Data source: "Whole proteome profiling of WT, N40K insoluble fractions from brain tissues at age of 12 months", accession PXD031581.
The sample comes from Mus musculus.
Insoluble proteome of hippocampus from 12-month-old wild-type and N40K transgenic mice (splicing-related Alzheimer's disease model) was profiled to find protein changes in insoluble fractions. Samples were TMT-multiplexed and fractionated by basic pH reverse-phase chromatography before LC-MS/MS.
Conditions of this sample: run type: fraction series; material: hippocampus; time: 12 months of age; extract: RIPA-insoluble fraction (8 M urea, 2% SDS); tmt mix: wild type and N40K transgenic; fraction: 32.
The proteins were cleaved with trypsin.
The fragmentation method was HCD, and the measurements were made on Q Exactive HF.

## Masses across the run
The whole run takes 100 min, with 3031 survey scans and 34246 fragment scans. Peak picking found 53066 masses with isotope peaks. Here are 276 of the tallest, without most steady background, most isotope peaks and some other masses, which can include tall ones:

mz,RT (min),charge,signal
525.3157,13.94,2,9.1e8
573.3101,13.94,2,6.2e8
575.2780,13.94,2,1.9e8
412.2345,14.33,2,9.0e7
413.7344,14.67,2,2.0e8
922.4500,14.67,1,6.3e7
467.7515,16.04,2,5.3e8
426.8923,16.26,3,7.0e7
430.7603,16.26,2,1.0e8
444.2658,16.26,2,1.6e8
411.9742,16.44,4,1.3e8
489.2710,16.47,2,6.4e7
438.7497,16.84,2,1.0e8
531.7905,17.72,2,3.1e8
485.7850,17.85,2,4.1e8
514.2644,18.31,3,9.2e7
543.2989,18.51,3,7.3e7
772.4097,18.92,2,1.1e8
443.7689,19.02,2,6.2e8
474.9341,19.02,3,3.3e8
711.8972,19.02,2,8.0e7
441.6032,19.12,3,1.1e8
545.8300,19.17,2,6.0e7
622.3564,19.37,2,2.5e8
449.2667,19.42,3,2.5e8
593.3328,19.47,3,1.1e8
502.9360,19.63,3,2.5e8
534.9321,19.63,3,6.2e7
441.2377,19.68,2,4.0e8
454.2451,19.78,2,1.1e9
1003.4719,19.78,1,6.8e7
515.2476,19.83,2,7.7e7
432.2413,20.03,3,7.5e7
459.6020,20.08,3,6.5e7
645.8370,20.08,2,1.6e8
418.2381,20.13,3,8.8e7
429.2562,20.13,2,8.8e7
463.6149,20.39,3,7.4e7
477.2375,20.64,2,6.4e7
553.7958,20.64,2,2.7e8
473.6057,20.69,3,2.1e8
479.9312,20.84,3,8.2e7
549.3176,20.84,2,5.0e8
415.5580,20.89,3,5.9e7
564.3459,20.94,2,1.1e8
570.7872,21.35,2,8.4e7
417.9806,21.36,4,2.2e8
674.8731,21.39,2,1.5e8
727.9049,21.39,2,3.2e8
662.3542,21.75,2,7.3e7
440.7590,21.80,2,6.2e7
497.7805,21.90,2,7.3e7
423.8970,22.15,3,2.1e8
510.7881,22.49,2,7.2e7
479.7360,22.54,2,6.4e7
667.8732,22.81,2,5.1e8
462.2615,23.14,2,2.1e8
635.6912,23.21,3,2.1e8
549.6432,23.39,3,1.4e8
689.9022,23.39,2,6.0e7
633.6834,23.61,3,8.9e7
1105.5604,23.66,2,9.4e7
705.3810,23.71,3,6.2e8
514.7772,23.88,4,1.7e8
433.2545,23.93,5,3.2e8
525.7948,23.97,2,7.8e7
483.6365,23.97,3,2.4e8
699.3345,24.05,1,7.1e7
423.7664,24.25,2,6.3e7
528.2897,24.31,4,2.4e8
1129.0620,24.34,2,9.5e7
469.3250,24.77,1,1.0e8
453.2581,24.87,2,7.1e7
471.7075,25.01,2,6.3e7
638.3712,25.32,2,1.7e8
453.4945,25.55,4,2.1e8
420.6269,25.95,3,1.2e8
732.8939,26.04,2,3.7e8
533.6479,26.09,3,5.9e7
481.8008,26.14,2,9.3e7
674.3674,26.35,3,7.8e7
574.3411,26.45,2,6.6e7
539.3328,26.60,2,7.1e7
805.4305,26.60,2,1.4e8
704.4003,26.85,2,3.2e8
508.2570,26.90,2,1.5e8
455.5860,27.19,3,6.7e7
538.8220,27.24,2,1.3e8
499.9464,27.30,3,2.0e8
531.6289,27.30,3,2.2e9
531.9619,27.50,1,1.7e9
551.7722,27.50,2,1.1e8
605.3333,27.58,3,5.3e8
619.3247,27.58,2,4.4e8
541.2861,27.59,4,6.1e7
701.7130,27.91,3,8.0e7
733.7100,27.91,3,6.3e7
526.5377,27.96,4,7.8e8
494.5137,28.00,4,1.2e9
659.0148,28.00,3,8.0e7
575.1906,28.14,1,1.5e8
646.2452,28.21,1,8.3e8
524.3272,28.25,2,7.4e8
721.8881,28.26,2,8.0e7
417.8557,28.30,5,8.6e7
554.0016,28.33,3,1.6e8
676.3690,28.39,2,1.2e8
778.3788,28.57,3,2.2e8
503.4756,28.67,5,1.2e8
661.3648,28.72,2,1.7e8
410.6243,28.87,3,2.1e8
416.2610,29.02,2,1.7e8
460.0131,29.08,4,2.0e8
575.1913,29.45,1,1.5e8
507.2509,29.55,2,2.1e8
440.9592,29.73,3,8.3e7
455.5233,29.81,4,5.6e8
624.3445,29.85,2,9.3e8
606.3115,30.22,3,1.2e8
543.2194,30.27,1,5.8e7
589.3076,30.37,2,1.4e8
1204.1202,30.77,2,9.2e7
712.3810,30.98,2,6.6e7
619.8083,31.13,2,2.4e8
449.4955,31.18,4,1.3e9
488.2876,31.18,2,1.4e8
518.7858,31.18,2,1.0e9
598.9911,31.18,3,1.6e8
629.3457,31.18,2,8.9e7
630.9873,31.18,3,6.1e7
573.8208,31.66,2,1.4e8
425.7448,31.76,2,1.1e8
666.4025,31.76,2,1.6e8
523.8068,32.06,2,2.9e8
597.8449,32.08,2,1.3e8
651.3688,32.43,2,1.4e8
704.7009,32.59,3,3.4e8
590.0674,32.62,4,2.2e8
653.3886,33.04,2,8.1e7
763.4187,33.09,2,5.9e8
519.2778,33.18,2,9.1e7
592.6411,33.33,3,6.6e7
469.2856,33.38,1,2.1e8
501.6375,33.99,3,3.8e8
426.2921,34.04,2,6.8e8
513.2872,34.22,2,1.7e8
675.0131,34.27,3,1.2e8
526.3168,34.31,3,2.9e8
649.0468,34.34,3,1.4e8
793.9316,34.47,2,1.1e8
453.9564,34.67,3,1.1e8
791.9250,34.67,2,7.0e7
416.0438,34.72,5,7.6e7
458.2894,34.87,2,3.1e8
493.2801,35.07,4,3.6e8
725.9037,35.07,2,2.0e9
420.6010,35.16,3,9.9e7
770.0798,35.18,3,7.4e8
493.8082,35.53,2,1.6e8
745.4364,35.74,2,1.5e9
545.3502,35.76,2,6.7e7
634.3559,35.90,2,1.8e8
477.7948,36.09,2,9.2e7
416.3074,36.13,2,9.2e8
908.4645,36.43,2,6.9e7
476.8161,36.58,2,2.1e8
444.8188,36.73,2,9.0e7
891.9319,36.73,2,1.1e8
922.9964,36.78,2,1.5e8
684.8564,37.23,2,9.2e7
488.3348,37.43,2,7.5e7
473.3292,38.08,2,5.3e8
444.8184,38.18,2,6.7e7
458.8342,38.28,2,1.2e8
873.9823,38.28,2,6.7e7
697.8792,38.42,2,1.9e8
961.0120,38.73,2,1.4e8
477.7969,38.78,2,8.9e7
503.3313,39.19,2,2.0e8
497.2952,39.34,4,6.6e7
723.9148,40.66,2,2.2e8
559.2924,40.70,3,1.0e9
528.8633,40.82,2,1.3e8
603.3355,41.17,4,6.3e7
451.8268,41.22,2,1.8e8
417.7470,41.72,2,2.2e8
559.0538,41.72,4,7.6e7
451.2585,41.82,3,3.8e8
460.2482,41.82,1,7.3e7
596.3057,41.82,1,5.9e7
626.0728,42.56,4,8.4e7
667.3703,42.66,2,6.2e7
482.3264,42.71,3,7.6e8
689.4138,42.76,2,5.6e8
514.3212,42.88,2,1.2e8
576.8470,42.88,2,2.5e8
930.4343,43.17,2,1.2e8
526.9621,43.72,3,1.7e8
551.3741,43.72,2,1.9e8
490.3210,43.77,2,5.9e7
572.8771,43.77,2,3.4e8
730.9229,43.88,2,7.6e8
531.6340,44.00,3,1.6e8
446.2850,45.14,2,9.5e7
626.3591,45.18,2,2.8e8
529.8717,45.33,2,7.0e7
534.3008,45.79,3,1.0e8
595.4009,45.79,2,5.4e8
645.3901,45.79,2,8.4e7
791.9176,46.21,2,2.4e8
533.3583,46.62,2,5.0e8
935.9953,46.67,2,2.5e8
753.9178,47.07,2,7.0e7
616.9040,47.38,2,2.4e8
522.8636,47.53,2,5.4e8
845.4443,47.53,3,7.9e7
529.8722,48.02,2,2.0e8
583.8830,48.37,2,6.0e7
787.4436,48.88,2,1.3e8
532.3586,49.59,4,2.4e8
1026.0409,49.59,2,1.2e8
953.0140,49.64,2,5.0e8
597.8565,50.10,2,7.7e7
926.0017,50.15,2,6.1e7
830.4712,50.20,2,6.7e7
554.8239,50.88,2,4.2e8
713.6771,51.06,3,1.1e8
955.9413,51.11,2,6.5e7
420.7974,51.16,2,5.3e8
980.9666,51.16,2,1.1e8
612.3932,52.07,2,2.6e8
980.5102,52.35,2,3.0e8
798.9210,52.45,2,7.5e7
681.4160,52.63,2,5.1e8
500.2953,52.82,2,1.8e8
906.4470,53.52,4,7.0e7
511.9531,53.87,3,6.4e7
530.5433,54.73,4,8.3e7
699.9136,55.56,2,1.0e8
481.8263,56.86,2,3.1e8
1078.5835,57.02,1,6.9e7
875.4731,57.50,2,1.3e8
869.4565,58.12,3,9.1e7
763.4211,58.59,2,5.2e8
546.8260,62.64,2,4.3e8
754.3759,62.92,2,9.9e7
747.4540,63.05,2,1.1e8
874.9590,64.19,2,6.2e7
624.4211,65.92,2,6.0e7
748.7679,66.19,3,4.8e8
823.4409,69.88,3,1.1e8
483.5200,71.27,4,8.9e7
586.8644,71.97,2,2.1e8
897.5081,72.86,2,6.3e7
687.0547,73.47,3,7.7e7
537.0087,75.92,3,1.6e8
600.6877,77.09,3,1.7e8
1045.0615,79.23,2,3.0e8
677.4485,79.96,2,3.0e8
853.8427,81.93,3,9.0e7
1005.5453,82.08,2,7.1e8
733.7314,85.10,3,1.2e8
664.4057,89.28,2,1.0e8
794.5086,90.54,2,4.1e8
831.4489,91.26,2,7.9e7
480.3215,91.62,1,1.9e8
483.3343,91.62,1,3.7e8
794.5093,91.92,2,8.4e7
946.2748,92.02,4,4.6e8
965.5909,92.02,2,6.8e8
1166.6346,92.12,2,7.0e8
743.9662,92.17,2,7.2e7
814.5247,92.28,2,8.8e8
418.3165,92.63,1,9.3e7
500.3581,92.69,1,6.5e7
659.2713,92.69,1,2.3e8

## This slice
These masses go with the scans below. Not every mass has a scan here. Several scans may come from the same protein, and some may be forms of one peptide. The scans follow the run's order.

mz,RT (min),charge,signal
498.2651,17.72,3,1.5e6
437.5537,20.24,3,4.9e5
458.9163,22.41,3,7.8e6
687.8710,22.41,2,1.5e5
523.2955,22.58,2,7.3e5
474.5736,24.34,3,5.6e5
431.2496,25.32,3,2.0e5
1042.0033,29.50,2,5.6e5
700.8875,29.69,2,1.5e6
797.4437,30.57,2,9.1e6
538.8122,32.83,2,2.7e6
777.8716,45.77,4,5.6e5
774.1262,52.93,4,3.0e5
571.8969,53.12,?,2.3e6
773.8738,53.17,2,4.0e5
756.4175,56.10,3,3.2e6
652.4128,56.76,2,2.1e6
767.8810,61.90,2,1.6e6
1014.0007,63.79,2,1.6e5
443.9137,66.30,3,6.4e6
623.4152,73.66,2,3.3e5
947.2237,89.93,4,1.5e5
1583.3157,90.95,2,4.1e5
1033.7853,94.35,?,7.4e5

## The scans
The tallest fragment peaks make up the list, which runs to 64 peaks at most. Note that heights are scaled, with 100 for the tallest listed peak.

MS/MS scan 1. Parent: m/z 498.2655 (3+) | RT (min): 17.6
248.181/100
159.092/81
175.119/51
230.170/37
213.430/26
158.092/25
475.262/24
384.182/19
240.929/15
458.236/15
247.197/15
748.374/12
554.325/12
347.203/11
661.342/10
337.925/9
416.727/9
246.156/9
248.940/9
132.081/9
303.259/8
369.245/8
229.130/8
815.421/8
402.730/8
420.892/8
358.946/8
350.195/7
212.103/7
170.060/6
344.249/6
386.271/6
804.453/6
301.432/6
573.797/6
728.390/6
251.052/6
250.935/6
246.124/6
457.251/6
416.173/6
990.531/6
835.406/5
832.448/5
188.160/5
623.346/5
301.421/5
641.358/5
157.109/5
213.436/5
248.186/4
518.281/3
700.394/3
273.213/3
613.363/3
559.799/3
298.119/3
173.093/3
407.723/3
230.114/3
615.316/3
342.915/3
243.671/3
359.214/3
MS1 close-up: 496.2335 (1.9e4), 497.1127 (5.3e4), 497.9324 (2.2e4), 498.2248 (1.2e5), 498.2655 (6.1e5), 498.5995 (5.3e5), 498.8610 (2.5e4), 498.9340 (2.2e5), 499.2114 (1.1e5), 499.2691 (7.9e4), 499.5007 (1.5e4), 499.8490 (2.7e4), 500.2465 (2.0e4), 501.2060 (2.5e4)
Peptide call: [TMT6plex]-RQGSSSWQTAR
How sure: 99%
Not ruled out: none
Assignments: {"y1-H2O+": 157.109, "y1-NH3+": 158.092, "Imm-W": 159.092, "int TA": 173.093, "y1+": 175.119, "int QT-H2O": 212.103, "y2-NH3+": 229.130, "int QT": 230.114, "cleaved tag": 230.170, "y2+": 246.156, "y3+": 347.203, "b1+": 386.271, "b6-H2O++": 407.723, "b6++": 416.727, "y4-H2O+": 457.251, "y4-NH3+": 458.236, "y4+": 475.262, "b3-NH3+": 554.325, "b8++": 573.797, "b9-H2O++": 615.316, "b4-NH3+": 641.358, "y5+": 661.342, "b5-NH3+": 728.390, "y6+": 748.374, "a6+": 804.453, "b6-NH3+": 815.421, "b6+": 832.448, "y7+": 835.406}

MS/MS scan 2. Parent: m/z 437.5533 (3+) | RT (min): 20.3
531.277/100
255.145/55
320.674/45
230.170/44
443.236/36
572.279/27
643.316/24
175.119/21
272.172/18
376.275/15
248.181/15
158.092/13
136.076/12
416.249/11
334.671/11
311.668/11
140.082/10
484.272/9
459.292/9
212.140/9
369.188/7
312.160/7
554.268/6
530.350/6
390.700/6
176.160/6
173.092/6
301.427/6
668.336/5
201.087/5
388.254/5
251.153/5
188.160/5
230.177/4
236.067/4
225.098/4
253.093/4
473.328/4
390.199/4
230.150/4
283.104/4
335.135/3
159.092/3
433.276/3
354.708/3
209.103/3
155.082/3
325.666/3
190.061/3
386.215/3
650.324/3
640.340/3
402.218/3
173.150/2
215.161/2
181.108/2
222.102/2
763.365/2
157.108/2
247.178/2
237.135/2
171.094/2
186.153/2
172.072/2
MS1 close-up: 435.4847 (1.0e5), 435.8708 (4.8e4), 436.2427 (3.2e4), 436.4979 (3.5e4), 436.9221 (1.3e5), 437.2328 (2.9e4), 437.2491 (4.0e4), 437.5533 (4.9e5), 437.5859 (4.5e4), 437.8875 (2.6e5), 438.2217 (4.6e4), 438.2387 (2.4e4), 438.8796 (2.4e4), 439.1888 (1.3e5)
Peptide call: [TMT6plex]-WDHAEGNPR
How sure: 99%
Not ruled out: none
Assignments: {"y1-H2O+": 157.108, "y1-NH3+": 158.092, "Imm-W": 159.092, "int GN": 172.072, "int AE-CO": 173.092, "y1+": 175.119, "int HA-CO": 181.108, "int AE": 201.087, "int HA": 209.103, "int DH-CO": 225.098, "cleaved tag": 230.170, "int DH": 253.093, "y2-NH3+": 255.145, "y2+": 272.172, "b3-H2O++": 325.666, "b3++": 334.671, "y3-NH3+": 369.188, "y3+": 386.215, "a1+": 388.254, "b1+": 416.249, "y4+": 443.236, "b2+": 531.277, "y5-H2O+": 554.268, "y5+": 572.279, "a3+": 640.340, "y6+": 643.316, "b3-H2O+": 650.324, "b3+": 668.336}

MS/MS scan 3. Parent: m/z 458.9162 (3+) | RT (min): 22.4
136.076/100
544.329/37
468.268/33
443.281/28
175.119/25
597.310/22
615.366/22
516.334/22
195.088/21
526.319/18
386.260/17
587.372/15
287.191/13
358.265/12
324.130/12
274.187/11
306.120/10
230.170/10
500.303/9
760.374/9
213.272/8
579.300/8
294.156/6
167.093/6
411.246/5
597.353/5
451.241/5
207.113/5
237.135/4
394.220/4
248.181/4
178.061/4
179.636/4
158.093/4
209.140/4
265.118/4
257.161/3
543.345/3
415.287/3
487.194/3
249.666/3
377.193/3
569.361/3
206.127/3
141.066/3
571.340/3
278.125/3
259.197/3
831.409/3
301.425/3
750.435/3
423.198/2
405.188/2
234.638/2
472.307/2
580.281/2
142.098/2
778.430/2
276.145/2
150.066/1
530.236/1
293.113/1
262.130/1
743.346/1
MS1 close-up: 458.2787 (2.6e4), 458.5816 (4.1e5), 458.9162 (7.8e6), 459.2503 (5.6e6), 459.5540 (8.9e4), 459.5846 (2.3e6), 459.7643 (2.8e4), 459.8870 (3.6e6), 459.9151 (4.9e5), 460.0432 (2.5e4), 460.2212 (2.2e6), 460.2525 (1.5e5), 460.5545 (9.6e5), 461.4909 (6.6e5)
Peptide call: [TMT6plex]-GVGTAYEGHVR
How sure: 99%
Not ruled out: none
Assignments: {"Imm-Y": 136.076, "y1-NH3+": 158.093, "int GH-CO": 167.093, "y1+": 175.119, "int GH": 195.088, "y3++": 206.127, "int HV-CO": 209.140, "cleaved tag": 230.170, "y4++": 234.638, "int HV": 237.135, "y2-NH3+": 257.161, "a1+": 259.197, "int YE-CO": 265.118, "y2+": 274.187, "b1+": 287.191, "int YE": 293.113, "int GHV": 294.156, "int EGH-H2O": 306.120, "int EGH": 324.130, "a2+": 358.265, "b2+": 386.260, "y3-NH3+": 394.220, "y3+": 411.246, "a3+": 415.287, "int EGHV": 423.198, "b3+": 443.281, "y4-NH3+": 451.241, "y4+": 468.268, "int YEGH": 487.194, "a4+": 516.334, "b4-H2O+": 526.319, "b4+": 544.329, "y5-H2O+": 579.300, "y5-NH3+": 580.281, "a5+": 587.372, "y5+": 597.310, "b5-H2O+": 597.353, "b5+": 615.366, "y6-NH3+": 743.346, "a6+": 750.435, "y6+": 760.374, "b6+": 778.430, "y7+": 831.409}

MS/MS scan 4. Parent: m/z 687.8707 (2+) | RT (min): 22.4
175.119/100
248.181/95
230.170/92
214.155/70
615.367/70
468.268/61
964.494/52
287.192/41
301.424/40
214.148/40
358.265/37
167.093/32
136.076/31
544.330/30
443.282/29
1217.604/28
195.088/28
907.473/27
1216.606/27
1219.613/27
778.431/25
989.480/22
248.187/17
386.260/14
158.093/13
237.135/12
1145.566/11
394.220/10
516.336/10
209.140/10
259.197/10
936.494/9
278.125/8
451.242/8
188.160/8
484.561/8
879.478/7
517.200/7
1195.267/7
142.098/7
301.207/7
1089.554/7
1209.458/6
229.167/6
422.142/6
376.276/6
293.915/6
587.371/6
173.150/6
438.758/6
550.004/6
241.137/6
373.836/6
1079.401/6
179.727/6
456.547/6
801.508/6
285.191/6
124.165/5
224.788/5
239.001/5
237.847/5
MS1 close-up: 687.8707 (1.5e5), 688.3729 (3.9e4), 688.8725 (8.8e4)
Same neutral mass as scan 3, at another charge and at about the same time. The peaks in common include that scan's b1+, b2+, b3+, b4+, b5+, b6+, y1+ and y4+.
Peptide call: [TMT6plex]-GVGTAYEGHVR
How sure: 99%
Not ruled out: none
Assignments: {"Imm-Y": 136.076, "y1-NH3+": 158.093, "int GH-CO": 167.093, "y1+": 175.119, "int GH": 195.088, "int HV-CO": 209.140, "cleaved tag": 230.170, "int HV": 237.135, "a1+": 259.197, "b1+": 287.192, "a2+": 358.265, "b2+": 386.260, "y3-NH3+": 394.220, "b3+": 443.282, "y4-NH3+": 451.242, "y4+": 468.268, "a4+": 516.336, "b4+": 544.330, "a5+": 587.371, "b5+": 615.367, "b6+": 778.431, "a7+": 879.478, "b7+": 907.473, "a8+": 936.494, "b8+": 964.494, "y9+": 989.480}

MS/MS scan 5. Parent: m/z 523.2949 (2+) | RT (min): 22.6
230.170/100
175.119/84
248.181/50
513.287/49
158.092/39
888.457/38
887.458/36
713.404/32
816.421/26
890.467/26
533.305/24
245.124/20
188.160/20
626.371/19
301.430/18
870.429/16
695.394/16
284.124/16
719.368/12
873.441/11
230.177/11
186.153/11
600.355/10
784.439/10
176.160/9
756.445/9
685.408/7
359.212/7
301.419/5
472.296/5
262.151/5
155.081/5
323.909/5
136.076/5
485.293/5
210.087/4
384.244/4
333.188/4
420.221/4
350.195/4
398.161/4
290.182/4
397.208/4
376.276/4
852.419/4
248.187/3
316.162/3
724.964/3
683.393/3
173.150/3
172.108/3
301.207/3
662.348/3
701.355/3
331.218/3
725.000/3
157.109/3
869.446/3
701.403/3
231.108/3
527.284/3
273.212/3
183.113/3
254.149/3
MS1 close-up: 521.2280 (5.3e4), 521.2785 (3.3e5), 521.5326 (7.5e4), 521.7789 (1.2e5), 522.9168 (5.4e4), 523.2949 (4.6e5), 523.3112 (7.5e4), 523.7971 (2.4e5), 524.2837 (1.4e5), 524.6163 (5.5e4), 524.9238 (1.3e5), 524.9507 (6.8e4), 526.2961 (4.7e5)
Peptide call: [TMT6plex]-PGELSASR
How sure: 99%
Not ruled out: none
Assignments: {"y1-H2O+": 157.109, "y1-NH3+": 158.092, "y1+": 175.119, "cleaved tag": 230.170, "y2-NH3+": 245.124, "y2+": 262.151, "y3-NH3+": 316.162, "y3+": 333.188, "b2+": 384.244, "y4+": 420.221, "a3+": 485.293, "b3+": 513.287, "y5+": 533.305, "b4+": 626.371, "y6+": 662.348, "a5+": 685.408, "b5-H2O+": 695.394, "y7-H2O+": 701.355, "b5+": 713.404, "y7+": 719.368, "a6+": 756.445, "b6+": 784.439}

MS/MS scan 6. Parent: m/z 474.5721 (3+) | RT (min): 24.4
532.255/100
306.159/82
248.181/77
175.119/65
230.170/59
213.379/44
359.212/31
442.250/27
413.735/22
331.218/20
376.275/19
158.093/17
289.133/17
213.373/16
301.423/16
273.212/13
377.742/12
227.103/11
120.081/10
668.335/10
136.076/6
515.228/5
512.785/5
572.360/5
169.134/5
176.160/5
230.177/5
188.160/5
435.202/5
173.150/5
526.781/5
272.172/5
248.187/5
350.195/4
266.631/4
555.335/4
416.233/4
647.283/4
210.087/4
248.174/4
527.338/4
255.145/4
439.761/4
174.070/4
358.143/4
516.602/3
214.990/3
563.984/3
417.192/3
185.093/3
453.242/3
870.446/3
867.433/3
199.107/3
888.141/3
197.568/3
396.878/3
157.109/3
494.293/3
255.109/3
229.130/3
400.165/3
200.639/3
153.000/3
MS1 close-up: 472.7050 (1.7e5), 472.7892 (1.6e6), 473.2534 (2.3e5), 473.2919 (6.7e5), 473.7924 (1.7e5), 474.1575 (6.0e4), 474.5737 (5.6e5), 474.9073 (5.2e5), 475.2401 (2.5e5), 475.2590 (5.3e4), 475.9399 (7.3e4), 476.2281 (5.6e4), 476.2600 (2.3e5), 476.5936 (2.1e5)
Peptide call: [TMT6plex]-EM[Oxidation]LRDPEMR
How sure: 90%
Not ruled out: none
Assignments: {"y1-H2O+": 157.109, "y1-NH3+": 158.093, "y1+": 175.119, "int PE-CO": 199.107, "int PE": 227.103, "cleaved tag": 230.170, "y4++": 266.631, "y2-NH3+": 289.133, "y2+": 306.159, "a1+": 331.218, "int PEM": 358.143, "b1+": 359.212, "y3-H2O+": 417.192, "y3+": 435.202, "b2-CH4SO+": 442.250, "p-CH4SO+++": 453.242, "y4-NH3+": 515.228, "y4+": 532.255, "b3-CH4SO+": 555.335, "y5+": 647.283}

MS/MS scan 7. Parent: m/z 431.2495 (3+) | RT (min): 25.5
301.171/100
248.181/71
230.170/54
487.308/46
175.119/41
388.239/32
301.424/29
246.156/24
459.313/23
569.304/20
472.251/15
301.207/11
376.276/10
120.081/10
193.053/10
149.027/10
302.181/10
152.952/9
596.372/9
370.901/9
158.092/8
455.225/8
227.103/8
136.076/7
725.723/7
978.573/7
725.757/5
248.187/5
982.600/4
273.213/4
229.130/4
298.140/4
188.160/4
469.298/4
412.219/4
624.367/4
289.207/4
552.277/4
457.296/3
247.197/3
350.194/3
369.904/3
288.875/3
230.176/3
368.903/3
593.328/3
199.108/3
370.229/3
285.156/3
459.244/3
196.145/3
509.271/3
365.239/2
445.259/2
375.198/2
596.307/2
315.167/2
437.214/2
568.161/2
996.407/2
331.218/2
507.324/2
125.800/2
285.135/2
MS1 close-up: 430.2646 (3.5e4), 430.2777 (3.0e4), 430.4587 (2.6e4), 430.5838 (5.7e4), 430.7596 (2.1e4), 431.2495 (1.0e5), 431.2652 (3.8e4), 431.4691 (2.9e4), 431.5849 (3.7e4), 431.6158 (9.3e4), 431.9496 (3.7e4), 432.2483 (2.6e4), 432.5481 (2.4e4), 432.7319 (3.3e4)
Peptide call: [TMT6plex]-ASVHVPPEAR
How sure: 99%
Not ruled out: none
Assignments: {"y1-NH3+": 158.092, "y1+": 175.119, "y2-NH3+": 229.130, "cleaved tag": 230.170, "y2+": 246.156, "a1+": 273.213, "y5++": 285.156, "int PEA": 298.140, "b1+": 301.207, "b2-H2O+": 370.229, "y3+": 375.198, "b2+": 388.239, "y4-NH3+": 455.225, "a3+": 459.313, "b3-H2O+": 469.298, "y4+": 472.251, "b3+": 487.308, "y5-NH3+": 552.277, "y5+": 569.304, "a4+": 596.372, "b4+": 624.367}

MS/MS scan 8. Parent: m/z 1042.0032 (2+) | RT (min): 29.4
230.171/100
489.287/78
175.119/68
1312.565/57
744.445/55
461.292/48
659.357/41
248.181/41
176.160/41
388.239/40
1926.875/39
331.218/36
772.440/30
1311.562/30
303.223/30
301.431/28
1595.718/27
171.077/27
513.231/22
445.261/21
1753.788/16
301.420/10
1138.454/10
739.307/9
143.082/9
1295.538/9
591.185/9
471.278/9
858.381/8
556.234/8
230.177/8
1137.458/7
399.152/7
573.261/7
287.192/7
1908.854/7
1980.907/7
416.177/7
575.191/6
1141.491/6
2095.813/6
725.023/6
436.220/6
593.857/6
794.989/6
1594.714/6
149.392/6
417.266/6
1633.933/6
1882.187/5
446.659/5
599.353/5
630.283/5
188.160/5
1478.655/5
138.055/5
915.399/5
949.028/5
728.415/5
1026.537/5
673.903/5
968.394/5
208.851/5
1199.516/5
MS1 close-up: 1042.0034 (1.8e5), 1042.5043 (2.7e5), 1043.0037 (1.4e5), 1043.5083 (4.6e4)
Peptide call: [TMT6plex]-TGTP[Oxidation]GLP[Oxidation]GP[Oxidation]P[Oxidation]GPMGP[Oxidation]P[Oxidation]GDR
How sure: 70%
Not ruled out: something else 30%
Assignments: {"int P[Oxidation]G-CO": 143.082, "int P[Oxidation]G": 171.077, "y1+": 175.119, "cleaved tag": 230.171, "a1+": 303.223, "b1+": 331.218, "b2+": 388.239, "int P[Oxidation]P[Oxidation]GD": 399.152, "a3+": 461.292, "b3-H2O+": 471.278, "b3+": 489.287, "y5-NH3+": 556.234, "y5+": 573.261, "y6+": 630.283, "b5+": 659.357, "a6+": 744.445, "b6+": 772.440, "y8+": 858.381, "y9+": 915.399, "y11+": 1141.491, "y13+": 1311.562, "y16+": 1594.714}

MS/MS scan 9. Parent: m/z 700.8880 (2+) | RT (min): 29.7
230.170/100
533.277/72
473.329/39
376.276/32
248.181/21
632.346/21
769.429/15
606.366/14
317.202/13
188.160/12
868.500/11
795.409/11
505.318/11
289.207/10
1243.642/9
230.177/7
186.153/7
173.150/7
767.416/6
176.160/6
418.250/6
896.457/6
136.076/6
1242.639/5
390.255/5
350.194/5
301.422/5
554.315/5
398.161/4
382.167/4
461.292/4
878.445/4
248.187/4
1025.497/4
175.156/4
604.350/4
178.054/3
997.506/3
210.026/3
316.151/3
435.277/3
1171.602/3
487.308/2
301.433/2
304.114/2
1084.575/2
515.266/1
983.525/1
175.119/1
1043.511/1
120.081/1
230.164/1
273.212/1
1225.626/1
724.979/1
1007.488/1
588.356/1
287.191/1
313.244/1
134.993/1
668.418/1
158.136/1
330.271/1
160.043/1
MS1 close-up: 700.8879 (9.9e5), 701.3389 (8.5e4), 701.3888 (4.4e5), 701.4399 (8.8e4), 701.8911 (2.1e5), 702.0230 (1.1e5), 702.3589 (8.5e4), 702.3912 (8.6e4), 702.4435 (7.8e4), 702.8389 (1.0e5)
Peptide call: [TMT6plex]-STDVYTEK[TMT6plex]
How sure: 99%
Not ruled out: none
Assignments: {"Imm-Y": 136.076, "cleaved tag": 230.170, "a1+": 289.207, "int TDV": 316.151, "b1+": 317.202, "y1+": 376.276, "a2+": 390.255, "b2+": 418.250, "y2-H2O+": 487.308, "y2+": 505.318, "b3-H2O+": 515.266, "b3+": 533.277, "y3-H2O+": 588.356, "a4+": 604.350, "y3+": 606.366, "b4+": 632.346, "a5+": 767.416, "y4+": 769.429, "b5+": 795.409, "y5+": 868.500, "b6-H2O+": 878.445, "b6+": 896.457, "y6+": 983.525, "a7+": 997.506, "b7-H2O+": 1007.488, "b7+": 1025.497, "y7+": 1084.575}

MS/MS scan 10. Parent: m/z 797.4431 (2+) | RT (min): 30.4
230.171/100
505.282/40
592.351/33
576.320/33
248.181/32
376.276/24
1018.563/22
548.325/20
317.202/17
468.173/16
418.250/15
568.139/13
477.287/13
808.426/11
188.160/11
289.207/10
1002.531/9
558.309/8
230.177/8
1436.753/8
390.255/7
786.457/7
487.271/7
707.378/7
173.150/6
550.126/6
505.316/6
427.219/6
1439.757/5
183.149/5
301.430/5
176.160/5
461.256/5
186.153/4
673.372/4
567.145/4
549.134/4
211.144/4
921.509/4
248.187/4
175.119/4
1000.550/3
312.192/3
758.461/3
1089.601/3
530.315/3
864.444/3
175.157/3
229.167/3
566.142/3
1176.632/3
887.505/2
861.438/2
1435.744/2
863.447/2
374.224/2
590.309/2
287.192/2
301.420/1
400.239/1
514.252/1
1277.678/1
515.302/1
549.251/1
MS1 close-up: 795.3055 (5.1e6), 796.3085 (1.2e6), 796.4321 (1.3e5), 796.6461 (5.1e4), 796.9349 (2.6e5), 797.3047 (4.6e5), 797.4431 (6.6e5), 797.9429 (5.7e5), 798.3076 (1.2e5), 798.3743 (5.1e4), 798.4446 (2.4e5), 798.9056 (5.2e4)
Peptide call: [TMT6plex]-STSAPLTDSEK[TMT6plex]
How sure: 99%
Not ruled out: none
Assignments: {"int PL-CO": 183.149, "int PL": 211.144, "cleaved tag": 230.171, "a1+": 289.207, "int PLT": 312.192, "b1+": 317.202, "y1+": 376.276, "a2+": 390.255, "b2-H2O+": 400.239, "b2+": 418.250, "int PLTD": 427.219, "y6++": 461.256, "a3+": 477.287, "b3-H2O+": 487.271, "b3+": 505.282, "y2+": 505.316, "int PLTDS": 514.252, "a4+": 548.325, "b4-H2O+": 558.309, "b4+": 576.320, "y3+": 592.351, "b5+": 673.372, "y4+": 707.378, "a6+": 758.461, "b6+": 786.457, "y5+": 808.426, "b7+": 887.505, "y6+": 921.509, "y7-H2O+": 1000.550, "b8+": 1002.531, "y7+": 1018.563, "y8+": 1089.601, "y9+": 1176.632, "y10+": 1277.678}

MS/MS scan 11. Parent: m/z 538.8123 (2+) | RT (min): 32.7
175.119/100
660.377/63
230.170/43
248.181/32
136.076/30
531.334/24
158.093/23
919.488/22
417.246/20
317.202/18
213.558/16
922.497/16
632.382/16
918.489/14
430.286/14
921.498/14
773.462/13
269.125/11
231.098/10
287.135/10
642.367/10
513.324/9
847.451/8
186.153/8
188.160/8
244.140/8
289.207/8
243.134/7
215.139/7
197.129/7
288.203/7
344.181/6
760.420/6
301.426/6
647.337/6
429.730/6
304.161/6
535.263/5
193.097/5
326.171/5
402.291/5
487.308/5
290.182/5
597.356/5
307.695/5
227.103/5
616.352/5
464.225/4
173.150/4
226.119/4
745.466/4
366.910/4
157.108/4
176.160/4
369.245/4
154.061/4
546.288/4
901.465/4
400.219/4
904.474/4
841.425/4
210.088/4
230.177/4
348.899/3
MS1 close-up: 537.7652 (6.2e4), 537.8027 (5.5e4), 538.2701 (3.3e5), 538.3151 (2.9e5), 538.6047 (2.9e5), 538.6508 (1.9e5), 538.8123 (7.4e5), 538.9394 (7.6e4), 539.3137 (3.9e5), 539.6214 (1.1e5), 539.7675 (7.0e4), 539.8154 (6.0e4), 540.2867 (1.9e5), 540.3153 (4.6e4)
Peptide call: [TMT6plex]-SLTEIER
How sure: 99%
Not ruled out: none
Assignments: {"y1-H2O+": 157.108, "y1-NH3+": 158.093, "y1+": 175.119, "int LT-H2O": 197.129, "int LT": 215.139, "cleaved tag": 230.170, "int TE": 231.098, "int EI": 243.134, "y2-NH3+": 287.135, "a1+": 289.207, "y2+": 304.161, "b1+": 317.202, "int LTE-H2O": 326.171, "int LTE": 344.181, "y3-NH3+": 400.219, "a2+": 402.291, "y3+": 417.246, "b2+": 430.286, "b3-H2O+": 513.324, "b3+": 531.334, "y4+": 546.288, "a4+": 632.382, "b4-H2O+": 642.367, "y5+": 647.337, "b4+": 660.377, "a5+": 745.466, "y6+": 760.420, "b5+": 773.462}

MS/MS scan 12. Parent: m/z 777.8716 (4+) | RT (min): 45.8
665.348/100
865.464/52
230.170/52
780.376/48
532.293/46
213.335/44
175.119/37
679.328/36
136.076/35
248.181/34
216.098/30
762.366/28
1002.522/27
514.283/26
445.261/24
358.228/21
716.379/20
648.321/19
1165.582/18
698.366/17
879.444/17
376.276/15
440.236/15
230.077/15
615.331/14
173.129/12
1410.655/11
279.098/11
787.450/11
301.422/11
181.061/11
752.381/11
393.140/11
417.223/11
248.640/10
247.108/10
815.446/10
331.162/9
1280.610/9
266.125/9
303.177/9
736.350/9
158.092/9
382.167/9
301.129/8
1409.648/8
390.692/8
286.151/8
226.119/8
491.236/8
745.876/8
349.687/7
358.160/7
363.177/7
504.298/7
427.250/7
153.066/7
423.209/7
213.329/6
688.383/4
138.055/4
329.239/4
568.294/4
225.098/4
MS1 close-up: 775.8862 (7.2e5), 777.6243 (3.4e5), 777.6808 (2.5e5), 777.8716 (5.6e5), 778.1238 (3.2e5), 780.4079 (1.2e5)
Peptide call: [TMT6plex]-QSSM[Oxidation]TVVSQYDNLEDYHSLPQHQR selected as M+1
How sure: 55%
Not ruled out: [TMT6plex]-QSSM[Oxidation]TVVSQYDN[Deamidated]LEDYHSLPQHQR 40%; [TMT6plex]-QSSM[Oxidation]TVVSQ[Deamidated]YDNLEDYHSLPQHQR 5%
Assignments, taking the likeliest candidate: {"Imm-Y": 136.076, "y1-NH3+": 158.092, "y1+": 175.119, "int SQ": 216.098, "int HS": 225.098, "int PQ": 226.119, "int DN": 230.077, "cleaved tag": 230.170, "int QH": 266.125, "int YD": 279.098, "y2-NH3+": 286.151, "int YH": 301.129, "y2+": 303.177, "int LED": 358.160, "b1+": 358.228, "int PQH": 363.177, "int YDN": 393.140, "y3-NH3+": 423.209, "b2-H2O+": 427.250, "y3+": 440.236, "b2+": 445.261, "int PQHQ": 491.236, "a3+": 504.298, "b3-H2O+": 514.283, "b3+": 532.293, "y4+": 568.294, "b4-CH4SO+": 615.331, "y5-NH3+": 648.321, "y5+": 665.348, "b4+": 679.328, "b5-CH4SO+": 716.379, "a5+": 752.381, "b5-H2O+": 762.366, "b5+": 780.376, "b6-CH4SO+": 815.446, "y7+": 865.464, "b6+": 879.444, "y8+": 1002.522, "y9+": 1165.582, "y10+": 1280.610, "y11+": 1409.648, "y11+ M+1": 1410.655}

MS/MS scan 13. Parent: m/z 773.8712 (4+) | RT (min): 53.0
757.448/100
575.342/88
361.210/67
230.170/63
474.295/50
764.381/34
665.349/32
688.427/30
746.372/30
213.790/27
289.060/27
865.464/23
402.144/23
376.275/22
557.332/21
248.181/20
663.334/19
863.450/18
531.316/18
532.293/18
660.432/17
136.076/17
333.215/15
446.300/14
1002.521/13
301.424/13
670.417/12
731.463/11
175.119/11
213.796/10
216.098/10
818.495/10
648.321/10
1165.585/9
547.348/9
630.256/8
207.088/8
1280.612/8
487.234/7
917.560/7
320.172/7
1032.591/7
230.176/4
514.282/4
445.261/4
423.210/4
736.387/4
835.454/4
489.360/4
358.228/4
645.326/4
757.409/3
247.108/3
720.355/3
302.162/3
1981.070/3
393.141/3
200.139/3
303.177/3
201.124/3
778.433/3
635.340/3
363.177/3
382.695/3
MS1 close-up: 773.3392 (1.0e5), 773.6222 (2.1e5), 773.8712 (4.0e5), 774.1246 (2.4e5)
Peptide call: [TMT6plex]-QSSMTVVSQYDN[Deamidated]LEDYHSLPQHQR
How sure: 55%
Not ruled out: [TMT6plex]-QSSMTVVSQ[Deamidated]YDNLEDYHSLPQHQR 20%; [TMT6plex]-QSSMTVVSQYDNLEDYHSLPQHQR selected as M+1 15%
Assignments, taking the likeliest candidate: {"Imm-Y": 136.076, "y1+": 175.119, "cleaved tag": 230.170, "y2+": 303.177, "b1+": 358.228, "int PQH": 363.177, "y3-NH3+": 423.210, "b2+": 445.261, "b3-H2O+": 514.282, "b3+": 532.293, "a4+": 635.340, "b4-H2O+": 645.326, "y5-NH3+": 648.321, "b4+": 663.334, "y5+": 665.349, "a5+": 736.387, "b5-H2O+": 746.372, "b5+": 764.381, "y6+": 778.433, "a6+": 835.454, "b6+": 863.450, "y7+": 865.464, "y8+": 1002.521, "y9+": 1165.585, "y10+": 1280.612}

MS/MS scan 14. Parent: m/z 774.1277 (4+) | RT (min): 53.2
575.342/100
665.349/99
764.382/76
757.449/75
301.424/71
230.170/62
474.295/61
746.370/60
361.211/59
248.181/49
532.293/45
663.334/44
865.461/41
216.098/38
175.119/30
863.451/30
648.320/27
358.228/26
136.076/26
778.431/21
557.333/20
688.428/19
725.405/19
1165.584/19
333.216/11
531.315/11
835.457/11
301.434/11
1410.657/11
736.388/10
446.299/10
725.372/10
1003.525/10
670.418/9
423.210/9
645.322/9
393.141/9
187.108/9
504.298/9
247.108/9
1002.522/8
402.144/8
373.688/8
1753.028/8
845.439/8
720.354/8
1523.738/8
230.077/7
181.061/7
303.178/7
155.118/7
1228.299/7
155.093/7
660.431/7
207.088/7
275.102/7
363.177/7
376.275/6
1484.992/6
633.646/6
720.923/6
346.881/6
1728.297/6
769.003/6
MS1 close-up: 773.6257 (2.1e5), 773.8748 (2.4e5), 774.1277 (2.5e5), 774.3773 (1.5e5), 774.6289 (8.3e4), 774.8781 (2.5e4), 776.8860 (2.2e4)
Peptide call: [TMT6plex]-QSSMTVVSQYDNLEDYHSLPQHQR selected as M+2
How sure: 95%
Not ruled out: none
Assignments: {"Imm-Y": 136.076, "y1+": 175.119, "int VS": 187.108, "int SQ": 216.098, "int DN": 230.077, "cleaved tag": 230.170, "y2+": 303.178, "b1+": 358.228, "int PQH": 363.177, "int YDN": 393.141, "y3-NH3+": 423.210, "a3+": 504.298, "b3+": 532.293, "b4-H2O+": 645.322, "y5-NH3+": 648.320, "b4+": 663.334, "y5+": 665.349, "a5+": 736.388, "b5-H2O+": 746.370, "b5+": 764.382, "y6+": 778.431, "a6+": 835.457, "b6-H2O+": 845.439, "b6+": 863.451, "y7+": 865.461, "y8+": 1002.522, "y8+ M+1": 1003.525, "y9+": 1165.584}

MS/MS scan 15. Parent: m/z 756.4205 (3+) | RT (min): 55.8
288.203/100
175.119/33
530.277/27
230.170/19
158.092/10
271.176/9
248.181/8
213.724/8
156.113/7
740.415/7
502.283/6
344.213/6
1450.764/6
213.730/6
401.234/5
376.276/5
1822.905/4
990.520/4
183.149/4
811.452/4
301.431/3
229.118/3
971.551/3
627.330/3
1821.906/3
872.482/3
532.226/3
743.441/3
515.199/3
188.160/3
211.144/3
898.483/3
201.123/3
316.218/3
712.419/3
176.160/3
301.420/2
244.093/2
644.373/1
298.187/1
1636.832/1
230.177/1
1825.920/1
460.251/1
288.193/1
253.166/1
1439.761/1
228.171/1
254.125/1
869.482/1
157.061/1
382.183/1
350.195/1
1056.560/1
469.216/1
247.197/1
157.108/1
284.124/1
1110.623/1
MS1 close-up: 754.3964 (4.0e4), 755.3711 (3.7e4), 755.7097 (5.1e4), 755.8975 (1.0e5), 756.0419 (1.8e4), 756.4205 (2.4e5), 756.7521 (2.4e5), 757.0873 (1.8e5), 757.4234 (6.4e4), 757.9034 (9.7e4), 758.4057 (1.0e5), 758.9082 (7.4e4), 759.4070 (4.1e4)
Peptide call: [TMT6plex]-NGEPLASQNRVEVLAGDLR
How sure: 90%
Not ruled out: none
Assignments: {"y1-H2O+": 157.108, "y1-NH3+": 158.092, "y1+": 175.119, "int PL-CO": 183.149, "int VE-CO": 201.123, "int PL": 211.144, "int VE": 229.118, "cleaved tag": 230.170, "int AGD": 244.093, "y2-NH3+": 271.176, "int GEP": 284.124, "y2+": 288.203, "a1+": 316.218, "b1+": 344.213, "b2+": 401.234, "y4+": 460.251, "a3+": 502.283, "b3+": 530.277, "b4+": 627.330, "y6+": 644.373, "a5+": 712.419, "b5+": 740.415, "y7+": 743.441, "b6+": 811.452, "y16++": 869.482, "y8+": 872.482, "b7+": 898.483, "y9+": 971.551, "b17++": 990.520, "y10-NH3+": 1110.623, "y13-NH3+": 1439.761}

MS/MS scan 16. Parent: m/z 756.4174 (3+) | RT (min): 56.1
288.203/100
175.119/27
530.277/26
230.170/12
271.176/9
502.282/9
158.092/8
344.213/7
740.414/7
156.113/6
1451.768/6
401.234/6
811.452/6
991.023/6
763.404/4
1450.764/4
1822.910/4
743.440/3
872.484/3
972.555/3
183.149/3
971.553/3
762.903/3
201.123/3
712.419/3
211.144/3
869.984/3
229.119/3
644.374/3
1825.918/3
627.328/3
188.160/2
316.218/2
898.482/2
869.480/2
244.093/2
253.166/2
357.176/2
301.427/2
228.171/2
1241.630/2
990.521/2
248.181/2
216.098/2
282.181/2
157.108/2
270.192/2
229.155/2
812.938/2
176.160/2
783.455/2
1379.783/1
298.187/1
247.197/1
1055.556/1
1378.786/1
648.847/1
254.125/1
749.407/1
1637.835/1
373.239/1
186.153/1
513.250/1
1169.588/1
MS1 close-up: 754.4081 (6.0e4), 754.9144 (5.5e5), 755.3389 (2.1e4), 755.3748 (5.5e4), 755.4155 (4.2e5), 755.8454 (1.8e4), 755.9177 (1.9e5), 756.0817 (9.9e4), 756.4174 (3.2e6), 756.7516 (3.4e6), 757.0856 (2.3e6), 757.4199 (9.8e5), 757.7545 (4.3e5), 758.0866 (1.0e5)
Same precursor as scan 15 and at about the same time. The peaks in common include scan 15's b17++, y1+, y2+, y6+, y7+, y8+, y9+ and y16++.
Peptide call: [TMT6plex]-NGEPLASQNRVEVLAGDLR
How sure: 99%
Not ruled out: none
Assignments: {"y1-H2O+": 157.108, "y1-NH3+": 158.092, "y1+": 175.119, "int PL-CO": 183.149, "int VE-CO": 201.123, "int PL": 211.144, "int SQ": 216.098, "int VE": 229.119, "cleaved tag": 230.170, "int AGD": 244.093, "y2-H2O+": 270.192, "y2-NH3+": 271.176, "int PLA": 282.181, "y2+": 288.203, "a1+": 316.218, "b1+": 344.213, "int LAGD": 357.176, "a2+": 373.239, "b2+": 401.234, "a3+": 502.282, "b3-NH3+": 513.250, "b3+": 530.277, "b4+": 627.328, "y6+": 644.374, "b10++": 648.847, "a5+": 712.419, "b5+": 740.414, "y7+": 743.440, "b12++": 762.903, "b12++ M+1": 763.404, "a6+": 783.455, "b6+": 811.452, "y16++": 869.480, "y16++ M+1": 869.984, "y8+": 872.484, "b7+": 898.482, "y9+": 971.553, "y9+ M+1": 972.555, "b17++": 990.521}

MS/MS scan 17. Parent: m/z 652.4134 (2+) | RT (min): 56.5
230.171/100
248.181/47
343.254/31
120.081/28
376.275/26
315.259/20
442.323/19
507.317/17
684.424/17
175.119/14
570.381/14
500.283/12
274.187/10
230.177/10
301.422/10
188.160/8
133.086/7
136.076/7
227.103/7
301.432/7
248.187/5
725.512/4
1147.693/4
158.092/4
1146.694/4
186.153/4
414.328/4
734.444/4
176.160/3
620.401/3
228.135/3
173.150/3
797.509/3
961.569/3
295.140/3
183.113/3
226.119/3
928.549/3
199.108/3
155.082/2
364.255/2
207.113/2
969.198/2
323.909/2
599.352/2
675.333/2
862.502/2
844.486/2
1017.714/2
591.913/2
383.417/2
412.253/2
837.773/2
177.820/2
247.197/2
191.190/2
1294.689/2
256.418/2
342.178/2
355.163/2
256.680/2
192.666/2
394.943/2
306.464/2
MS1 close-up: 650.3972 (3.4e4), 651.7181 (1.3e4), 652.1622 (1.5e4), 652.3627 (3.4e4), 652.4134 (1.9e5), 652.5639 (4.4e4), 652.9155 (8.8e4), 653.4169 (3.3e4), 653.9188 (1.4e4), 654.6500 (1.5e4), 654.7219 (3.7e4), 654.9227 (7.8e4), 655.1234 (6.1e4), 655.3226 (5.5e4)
Peptide call: [TMT6plex]-LVQNIMK[TMT6plex]
How sure: 99%
Not ruled out: none
Assignments: {"cleaved tag": 230.171, "a1+": 315.259, "int VQN": 342.178, "b1+": 343.254, "y1+": 376.275, "a2+": 414.328, "b2+": 442.323, "y2+": 507.317, "b3+": 570.381, "y3+": 620.401, "b4+": 684.424, "y4+": 734.444, "b5+": 797.509, "y5+": 862.502, "b6+": 928.549, "y6+": 961.569}

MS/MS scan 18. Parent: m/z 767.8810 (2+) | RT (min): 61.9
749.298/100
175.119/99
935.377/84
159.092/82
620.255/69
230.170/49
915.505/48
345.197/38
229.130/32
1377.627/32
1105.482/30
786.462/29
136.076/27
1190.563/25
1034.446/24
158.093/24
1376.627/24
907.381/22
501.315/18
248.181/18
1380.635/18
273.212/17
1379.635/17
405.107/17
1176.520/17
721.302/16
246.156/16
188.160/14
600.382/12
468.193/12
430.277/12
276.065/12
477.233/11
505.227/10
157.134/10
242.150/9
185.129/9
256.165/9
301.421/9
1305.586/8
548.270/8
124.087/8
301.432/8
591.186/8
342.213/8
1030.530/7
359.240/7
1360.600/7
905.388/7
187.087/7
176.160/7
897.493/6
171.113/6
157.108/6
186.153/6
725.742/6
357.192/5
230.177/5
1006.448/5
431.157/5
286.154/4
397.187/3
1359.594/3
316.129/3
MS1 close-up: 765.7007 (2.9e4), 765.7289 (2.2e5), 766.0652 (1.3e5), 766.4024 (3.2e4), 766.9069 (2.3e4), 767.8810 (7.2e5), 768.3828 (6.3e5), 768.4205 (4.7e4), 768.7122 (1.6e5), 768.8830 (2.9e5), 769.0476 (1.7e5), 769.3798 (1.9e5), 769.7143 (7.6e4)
Peptide call: [TMT6plex]-DC[Carbamidomethyl]DEWVAAIAR
How sure: 99%
Not ruled out: none
Assignments: {"y1-H2O+": 157.108, "int AI-CO": 157.134, "y1-NH3+": 158.093, "Imm-W": 159.092, "int VA": 171.113, "y1+": 175.119, "int AI": 185.129, "y2-NH3+": 229.130, "cleaved tag": 230.170, "int VAA": 242.150, "y2+": 246.156, "int AAI": 256.165, "int C[Carbamidomethyl]D": 276.065, "int WV": 286.154, "int EW": 316.129, "y3-NH3+": 342.213, "b1+": 345.197, "int WVA": 357.192, "y3+": 359.240, "int C[Carbamidomethyl]DE": 405.107, "y4+": 430.277, "int DEW": 431.157, "a2+": 477.233, "y5+": 501.315, "b2+": 505.227, "int C[Carbamidomethyl]DEW": 591.186, "y6+": 600.382, "b3+": 620.255, "a4+": 721.302, "b4+": 749.298, "y7+": 786.462, "y8-H2O+": 897.493, "a5+": 907.381, "y8+": 915.505, "b5+": 935.377, "a6+": 1006.448, "y9+": 1030.530, "b6+": 1034.446, "b7+": 1105.482, "b8+": 1176.520, "y10+": 1190.563}

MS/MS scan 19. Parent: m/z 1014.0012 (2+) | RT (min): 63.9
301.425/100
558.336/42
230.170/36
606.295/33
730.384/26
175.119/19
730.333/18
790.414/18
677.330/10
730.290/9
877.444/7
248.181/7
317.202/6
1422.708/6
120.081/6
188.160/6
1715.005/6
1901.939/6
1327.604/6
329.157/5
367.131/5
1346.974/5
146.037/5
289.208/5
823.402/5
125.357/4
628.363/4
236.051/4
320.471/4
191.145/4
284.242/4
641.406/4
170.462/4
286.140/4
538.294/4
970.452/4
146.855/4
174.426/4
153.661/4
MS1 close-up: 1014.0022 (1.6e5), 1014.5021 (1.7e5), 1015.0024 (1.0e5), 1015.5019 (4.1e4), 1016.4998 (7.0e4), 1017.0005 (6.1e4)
Peptide call: [TMT6plex]-SSSDALSASFN[Deamidated]GDVLGNR
How sure: 90%
Not ruled out: none
Assignments: {"Imm-F": 120.081, "y1+": 175.119, "cleaved tag": 230.170, "a1+": 289.208, "b1+": 317.202, "y3-NH3+": 329.157, "y5+": 558.336, "b4+": 606.295, "b5+": 677.330, "y7+": 730.384, "b6+": 790.414, "b7+": 877.444}

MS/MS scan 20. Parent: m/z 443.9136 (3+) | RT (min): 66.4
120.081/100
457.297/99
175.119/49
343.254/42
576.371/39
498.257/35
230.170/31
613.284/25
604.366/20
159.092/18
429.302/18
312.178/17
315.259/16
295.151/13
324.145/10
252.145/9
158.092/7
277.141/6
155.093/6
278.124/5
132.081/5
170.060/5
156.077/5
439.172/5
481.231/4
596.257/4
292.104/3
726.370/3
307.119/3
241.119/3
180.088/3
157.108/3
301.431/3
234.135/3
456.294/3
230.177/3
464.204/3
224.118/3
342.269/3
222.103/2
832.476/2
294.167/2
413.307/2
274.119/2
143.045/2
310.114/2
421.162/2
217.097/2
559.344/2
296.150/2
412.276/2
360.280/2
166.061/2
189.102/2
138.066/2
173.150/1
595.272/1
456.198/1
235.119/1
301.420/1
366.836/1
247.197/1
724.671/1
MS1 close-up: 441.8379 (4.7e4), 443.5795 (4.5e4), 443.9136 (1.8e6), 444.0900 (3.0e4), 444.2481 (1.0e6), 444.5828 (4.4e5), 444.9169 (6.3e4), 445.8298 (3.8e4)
Peptide call: [TMT6plex]-LNFIDWHR
How sure: 99%
Not ruled out: none
Assignments: {"Imm-F": 120.081, "y1-H2O+": 157.108, "y1-NH3+": 158.092, "Imm-W": 159.092, "y1+": 175.119, "cleaved tag": 230.170, "y3-NH3++": 241.119, "y2-H2O+": 294.167, "y2-NH3+": 295.151, "int WH-CO": 296.150, "y2+": 312.178, "a1+": 315.259, "int WH": 324.145, "b1+": 343.254, "a2+": 429.302, "int DWH": 439.172, "b2+": 457.297, "y3-NH3+": 481.231, "y3+": 498.257, "a3+": 576.371, "y4-H2O+": 595.272, "y4-NH3+": 596.257, "b3+": 604.366, "y4+": 613.284, "y5+": 726.370, "b5+": 832.476}

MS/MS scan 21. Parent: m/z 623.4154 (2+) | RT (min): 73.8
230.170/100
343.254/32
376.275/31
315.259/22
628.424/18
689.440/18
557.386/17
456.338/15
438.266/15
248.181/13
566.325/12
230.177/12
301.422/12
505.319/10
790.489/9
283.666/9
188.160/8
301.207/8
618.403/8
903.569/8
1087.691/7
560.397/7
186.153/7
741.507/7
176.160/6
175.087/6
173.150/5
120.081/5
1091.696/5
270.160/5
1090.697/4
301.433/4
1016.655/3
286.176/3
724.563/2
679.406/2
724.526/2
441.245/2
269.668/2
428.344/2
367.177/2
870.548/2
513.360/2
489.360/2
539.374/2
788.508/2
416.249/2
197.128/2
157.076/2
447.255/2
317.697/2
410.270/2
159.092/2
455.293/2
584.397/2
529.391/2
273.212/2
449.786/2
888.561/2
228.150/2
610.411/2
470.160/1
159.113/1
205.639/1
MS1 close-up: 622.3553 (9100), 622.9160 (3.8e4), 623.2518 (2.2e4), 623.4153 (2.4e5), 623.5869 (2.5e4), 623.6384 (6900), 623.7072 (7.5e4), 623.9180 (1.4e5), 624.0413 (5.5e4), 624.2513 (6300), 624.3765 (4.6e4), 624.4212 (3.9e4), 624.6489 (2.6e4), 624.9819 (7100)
Peptide call: [TMT6plex]-LLTALEK[TMT6plex]
How sure: 35%
Not ruled out: [TMT6plex]-ILTALEK[TMT6plex] 30%; [TMT6plex]-IITALEK[TMT6plex] 30%
Assignments, taking the likeliest candidate: {"cleaved tag": 230.170, "int LTA": 286.176, "a1+": 315.259, "b1+": 343.254, "y1+": 376.275, "a2+": 428.344, "b2+": 456.338, "y2+": 505.319, "a3+": 529.391, "b3-H2O+": 539.374, "b3+": 557.386, "b4-H2O+": 610.411, "y3+": 618.403, "b4+": 628.424, "y4+": 689.440, "b5+": 741.507, "y5+": 790.489, "b6+": 870.548, "y6+": 903.569}

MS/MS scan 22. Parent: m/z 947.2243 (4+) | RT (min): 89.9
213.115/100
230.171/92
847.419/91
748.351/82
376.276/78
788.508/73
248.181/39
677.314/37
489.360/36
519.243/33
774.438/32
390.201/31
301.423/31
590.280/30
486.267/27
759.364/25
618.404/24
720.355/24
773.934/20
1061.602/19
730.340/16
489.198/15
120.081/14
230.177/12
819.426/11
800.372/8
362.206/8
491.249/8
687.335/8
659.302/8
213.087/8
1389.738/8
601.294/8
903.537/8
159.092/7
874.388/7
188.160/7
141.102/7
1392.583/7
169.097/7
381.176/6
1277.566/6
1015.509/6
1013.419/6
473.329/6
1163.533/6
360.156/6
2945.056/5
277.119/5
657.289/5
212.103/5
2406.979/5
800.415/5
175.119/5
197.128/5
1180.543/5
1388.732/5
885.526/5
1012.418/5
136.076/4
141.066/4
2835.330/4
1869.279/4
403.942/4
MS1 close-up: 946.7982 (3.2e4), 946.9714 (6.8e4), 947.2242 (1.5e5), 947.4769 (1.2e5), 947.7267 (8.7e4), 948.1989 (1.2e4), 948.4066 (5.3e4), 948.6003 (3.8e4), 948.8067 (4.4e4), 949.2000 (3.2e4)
Peptide call: [TMT6plex]-C[Carbamidomethyl]EASAVPAPDFEWYRDDTRINSAN[Deamidated]GLEIK[TMT6plex] selected as M+2
How sure: 90%
Not ruled out: none
Assignments: {"Imm-F": 120.081, "Imm-Y": 136.076, "int PA-CO": 141.102, "Imm-W": 159.092, "int PA": 169.097, "int VP": 197.128, "int PD": 213.087, "cleaved tag": 230.171, "int FE": 277.119, "int PDF": 360.156, "a1+": 362.206, "y1+": 376.276, "int PAPD": 381.176, "b1+": 390.201, "int DTRI": 486.267, "int PDFE": 489.198, "y2+": 489.360, "a2+": 491.249, "b2+": 519.243, "b3+": 590.280, "y3+": 618.404, "int PAPDFE": 657.289, "b4-H2O+": 659.302, "b4+": 677.314, "a5+": 720.355, "b5-H2O+": 730.340, "b5+": 748.351, "y5+": 788.508, "a6+": 819.426, "b6+": 847.419, "y6-H2O+": 885.526, "y6+": 903.537, "b8+": 1015.509, "y8+": 1061.602}

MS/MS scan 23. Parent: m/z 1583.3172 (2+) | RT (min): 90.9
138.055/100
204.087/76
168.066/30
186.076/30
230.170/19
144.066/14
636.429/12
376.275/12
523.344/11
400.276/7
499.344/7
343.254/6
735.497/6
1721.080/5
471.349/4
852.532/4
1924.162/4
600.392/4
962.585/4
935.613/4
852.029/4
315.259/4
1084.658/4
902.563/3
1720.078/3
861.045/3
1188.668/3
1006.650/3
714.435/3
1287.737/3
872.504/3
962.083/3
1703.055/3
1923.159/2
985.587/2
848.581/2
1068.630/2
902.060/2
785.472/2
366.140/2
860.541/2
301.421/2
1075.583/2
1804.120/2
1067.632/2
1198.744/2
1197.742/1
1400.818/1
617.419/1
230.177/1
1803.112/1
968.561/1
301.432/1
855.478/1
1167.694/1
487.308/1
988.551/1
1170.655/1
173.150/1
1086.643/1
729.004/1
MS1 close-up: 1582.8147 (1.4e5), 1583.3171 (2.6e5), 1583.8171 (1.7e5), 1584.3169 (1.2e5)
Peptide call: [TMT6plex]-LGVTNASLVLFK[TMT6plex] plus an N-glycan near 1445 Da; its composition is open, taking the precursor as the M+1 isotope peak
How sure: 90%
Not ruled out: none
Assignments: {"HexNAc fragment oxonium": 138.055, "HexNAc fragment oxonium": 144.066, "HexNAc-2H2O oxonium": 168.066, "HexNAc-H2O oxonium": 186.076, "HexNAc oxonium": 204.087, "cleaved tag": 230.170, "a1+": 315.259, "b1+": 343.254, "HexHexNAc oxonium": 366.140, "y1+": 376.275, "b2+": 400.276, "a3+": 471.349, "b3+": 499.344, "y2+": 523.344, "b4+": 600.392, "y3+": 636.429, "b5+": 714.435, "y4+": 735.497, "b6+": 785.472, "y5+": 848.581, "b7-NH3+": 855.478, "Y0++": 860.541, "Y0++ M+1": 861.045, "b7+": 872.504, "y6+": 935.613, "Y1++": 962.083, "Y1++ M+1": 962.585, "b8-NH3+": 968.561, "b8+": 985.587, "y7+": 1006.650, "b9-NH3+": 1067.632, "b9-NH3+ M+1": 1068.630, "b9+": 1084.658, "b10+": 1197.742, "b10+ M+1": 1198.744, "Y0+": 1720.078, "Y0+ M+1": 1721.080, "Y1+": 1923.159, "Y1+ M+1": 1924.162}

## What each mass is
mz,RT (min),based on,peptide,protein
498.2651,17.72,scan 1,[TMT6plex]-RQGSSSWQTAR,Cntn2
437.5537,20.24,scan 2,[TMT6plex]-WDHAEGNPR,Col12a1
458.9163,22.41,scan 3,[TMT6plex]-GVGTAYEGHVR,Cdc42bpa
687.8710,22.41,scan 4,[TMT6plex]-GVGTAYEGHVR,Cdc42bpa
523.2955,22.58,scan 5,[TMT6plex]-PGELSASR,Rasgrf1
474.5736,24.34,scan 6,[TMT6plex]-EM[Oxidation]LRDPEMR,Cdc42bpa
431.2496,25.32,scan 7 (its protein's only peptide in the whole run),[TMT6plex]-ASVHVPPEAR,Frs2 (rests on one peptide)
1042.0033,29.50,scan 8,[TMT6plex]-TGTP[Oxidation]GLP[Oxidation]GP[Oxidation]P[Oxidation]GPMGP[Oxidation]P[Oxidation]GDR (uncertain),"Col12a1, if the peptide is right"
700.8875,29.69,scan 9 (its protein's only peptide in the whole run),[TMT6plex]-STDVYTEK[TMT6plex],Sdc2 (rests on one peptide)
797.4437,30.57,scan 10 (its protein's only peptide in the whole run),[TMT6plex]-STSAPLTDSEK[TMT6plex],Arhgap32 (rests on one peptide)
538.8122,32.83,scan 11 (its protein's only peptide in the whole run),[TMT6plex]-SLTEIER,Hip1 (rests on one peptide)
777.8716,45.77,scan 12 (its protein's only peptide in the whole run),[TMT6plex]-QSSM[Oxidation]TVVSQYDNLEDYHSLPQHQR selected as M+1 (uncertain),Arhgap32 (rests on one peptide)
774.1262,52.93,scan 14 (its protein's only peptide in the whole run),[TMT6plex]-QSSMTVVSQYDNLEDYHSLPQHQR selected as M+2,Arhgap32 (rests on one peptide)
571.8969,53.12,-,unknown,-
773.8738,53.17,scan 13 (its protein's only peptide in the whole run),[TMT6plex]-QSSMTVVSQYDN[Deamidated]LEDYHSLPQHQR (uncertain),Arhgap32 (rests on one peptide)
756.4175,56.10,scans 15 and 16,[TMT6plex]-NGEPLASQNRVEVLAGDLR,Cntn2
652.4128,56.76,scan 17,[TMT6plex]-LVQNIMK[TMT6plex],Nfs1
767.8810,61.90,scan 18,[TMT6plex]-DC[Carbamidomethyl]DEWVAAIAR,Rasgrf1
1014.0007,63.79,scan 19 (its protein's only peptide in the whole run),[TMT6plex]-SSSDALSASFN[Deamidated]GDVLGNR,Arhgap32 (rests on one peptide)
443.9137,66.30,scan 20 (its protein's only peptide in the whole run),[TMT6plex]-LNFIDWHR,Poc5 (rests on one peptide)
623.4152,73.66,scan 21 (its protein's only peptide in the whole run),[TMT6plex]-LLTALEK[TMT6plex] (I or L uncertain),UPF0764 protein C16orf89 homolog (Q3UST5) (or a close relative) (rests on one peptide)
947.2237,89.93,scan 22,[TMT6plex]-C[Carbamidomethyl]EASAVPAPDFEWYRDDTRINSAN[Deamidated]GLEIK[TMT6plex] selected as M+2,Lsamp
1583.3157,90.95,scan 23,"[TMT6plex]-LGVTNASLVLFK[TMT6plex] plus an N-glycan near 1445 Da; its composition is open, taking the precursor as the M+1 isotope peak",a variant or close relative of Lsamp
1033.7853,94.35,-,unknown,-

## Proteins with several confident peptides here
- Scans 1, 15 and 16: 2 peptides of Contactin-2 (Cntn2, Q61330). These scans cover residues 365-383 and 754-764 of its 1040 residues.
- Scans 3, 4 and 6: 2 peptides of Serine/threonine-protein kinase MRCK alpha (Cdc42bpa, Q3UU96). These scans cover residues 1067-1077 and 1546-1554 of its 1719 residues.
- Scans 5 and 18: 2 peptides of Ras-specific guanine nucleotide-releasing factor 1 (Rasgrf1, P27671). These scans cover residues 117-127 and 812-819 of its 1262 residues.
- Scans 10, 12, 13, 14 and 19: 3 peptides of Rho GTPase-activating protein 32 (Arhgap32, Q811P8). These scans cover residues 730-747, 1168-1178 and 2016-2039 of its 2089 residues.
- Scans 22 and 23: 2 peptides of Limbic system-associated membrane protein (Lsamp, Q8BLK3) or of its close relatives.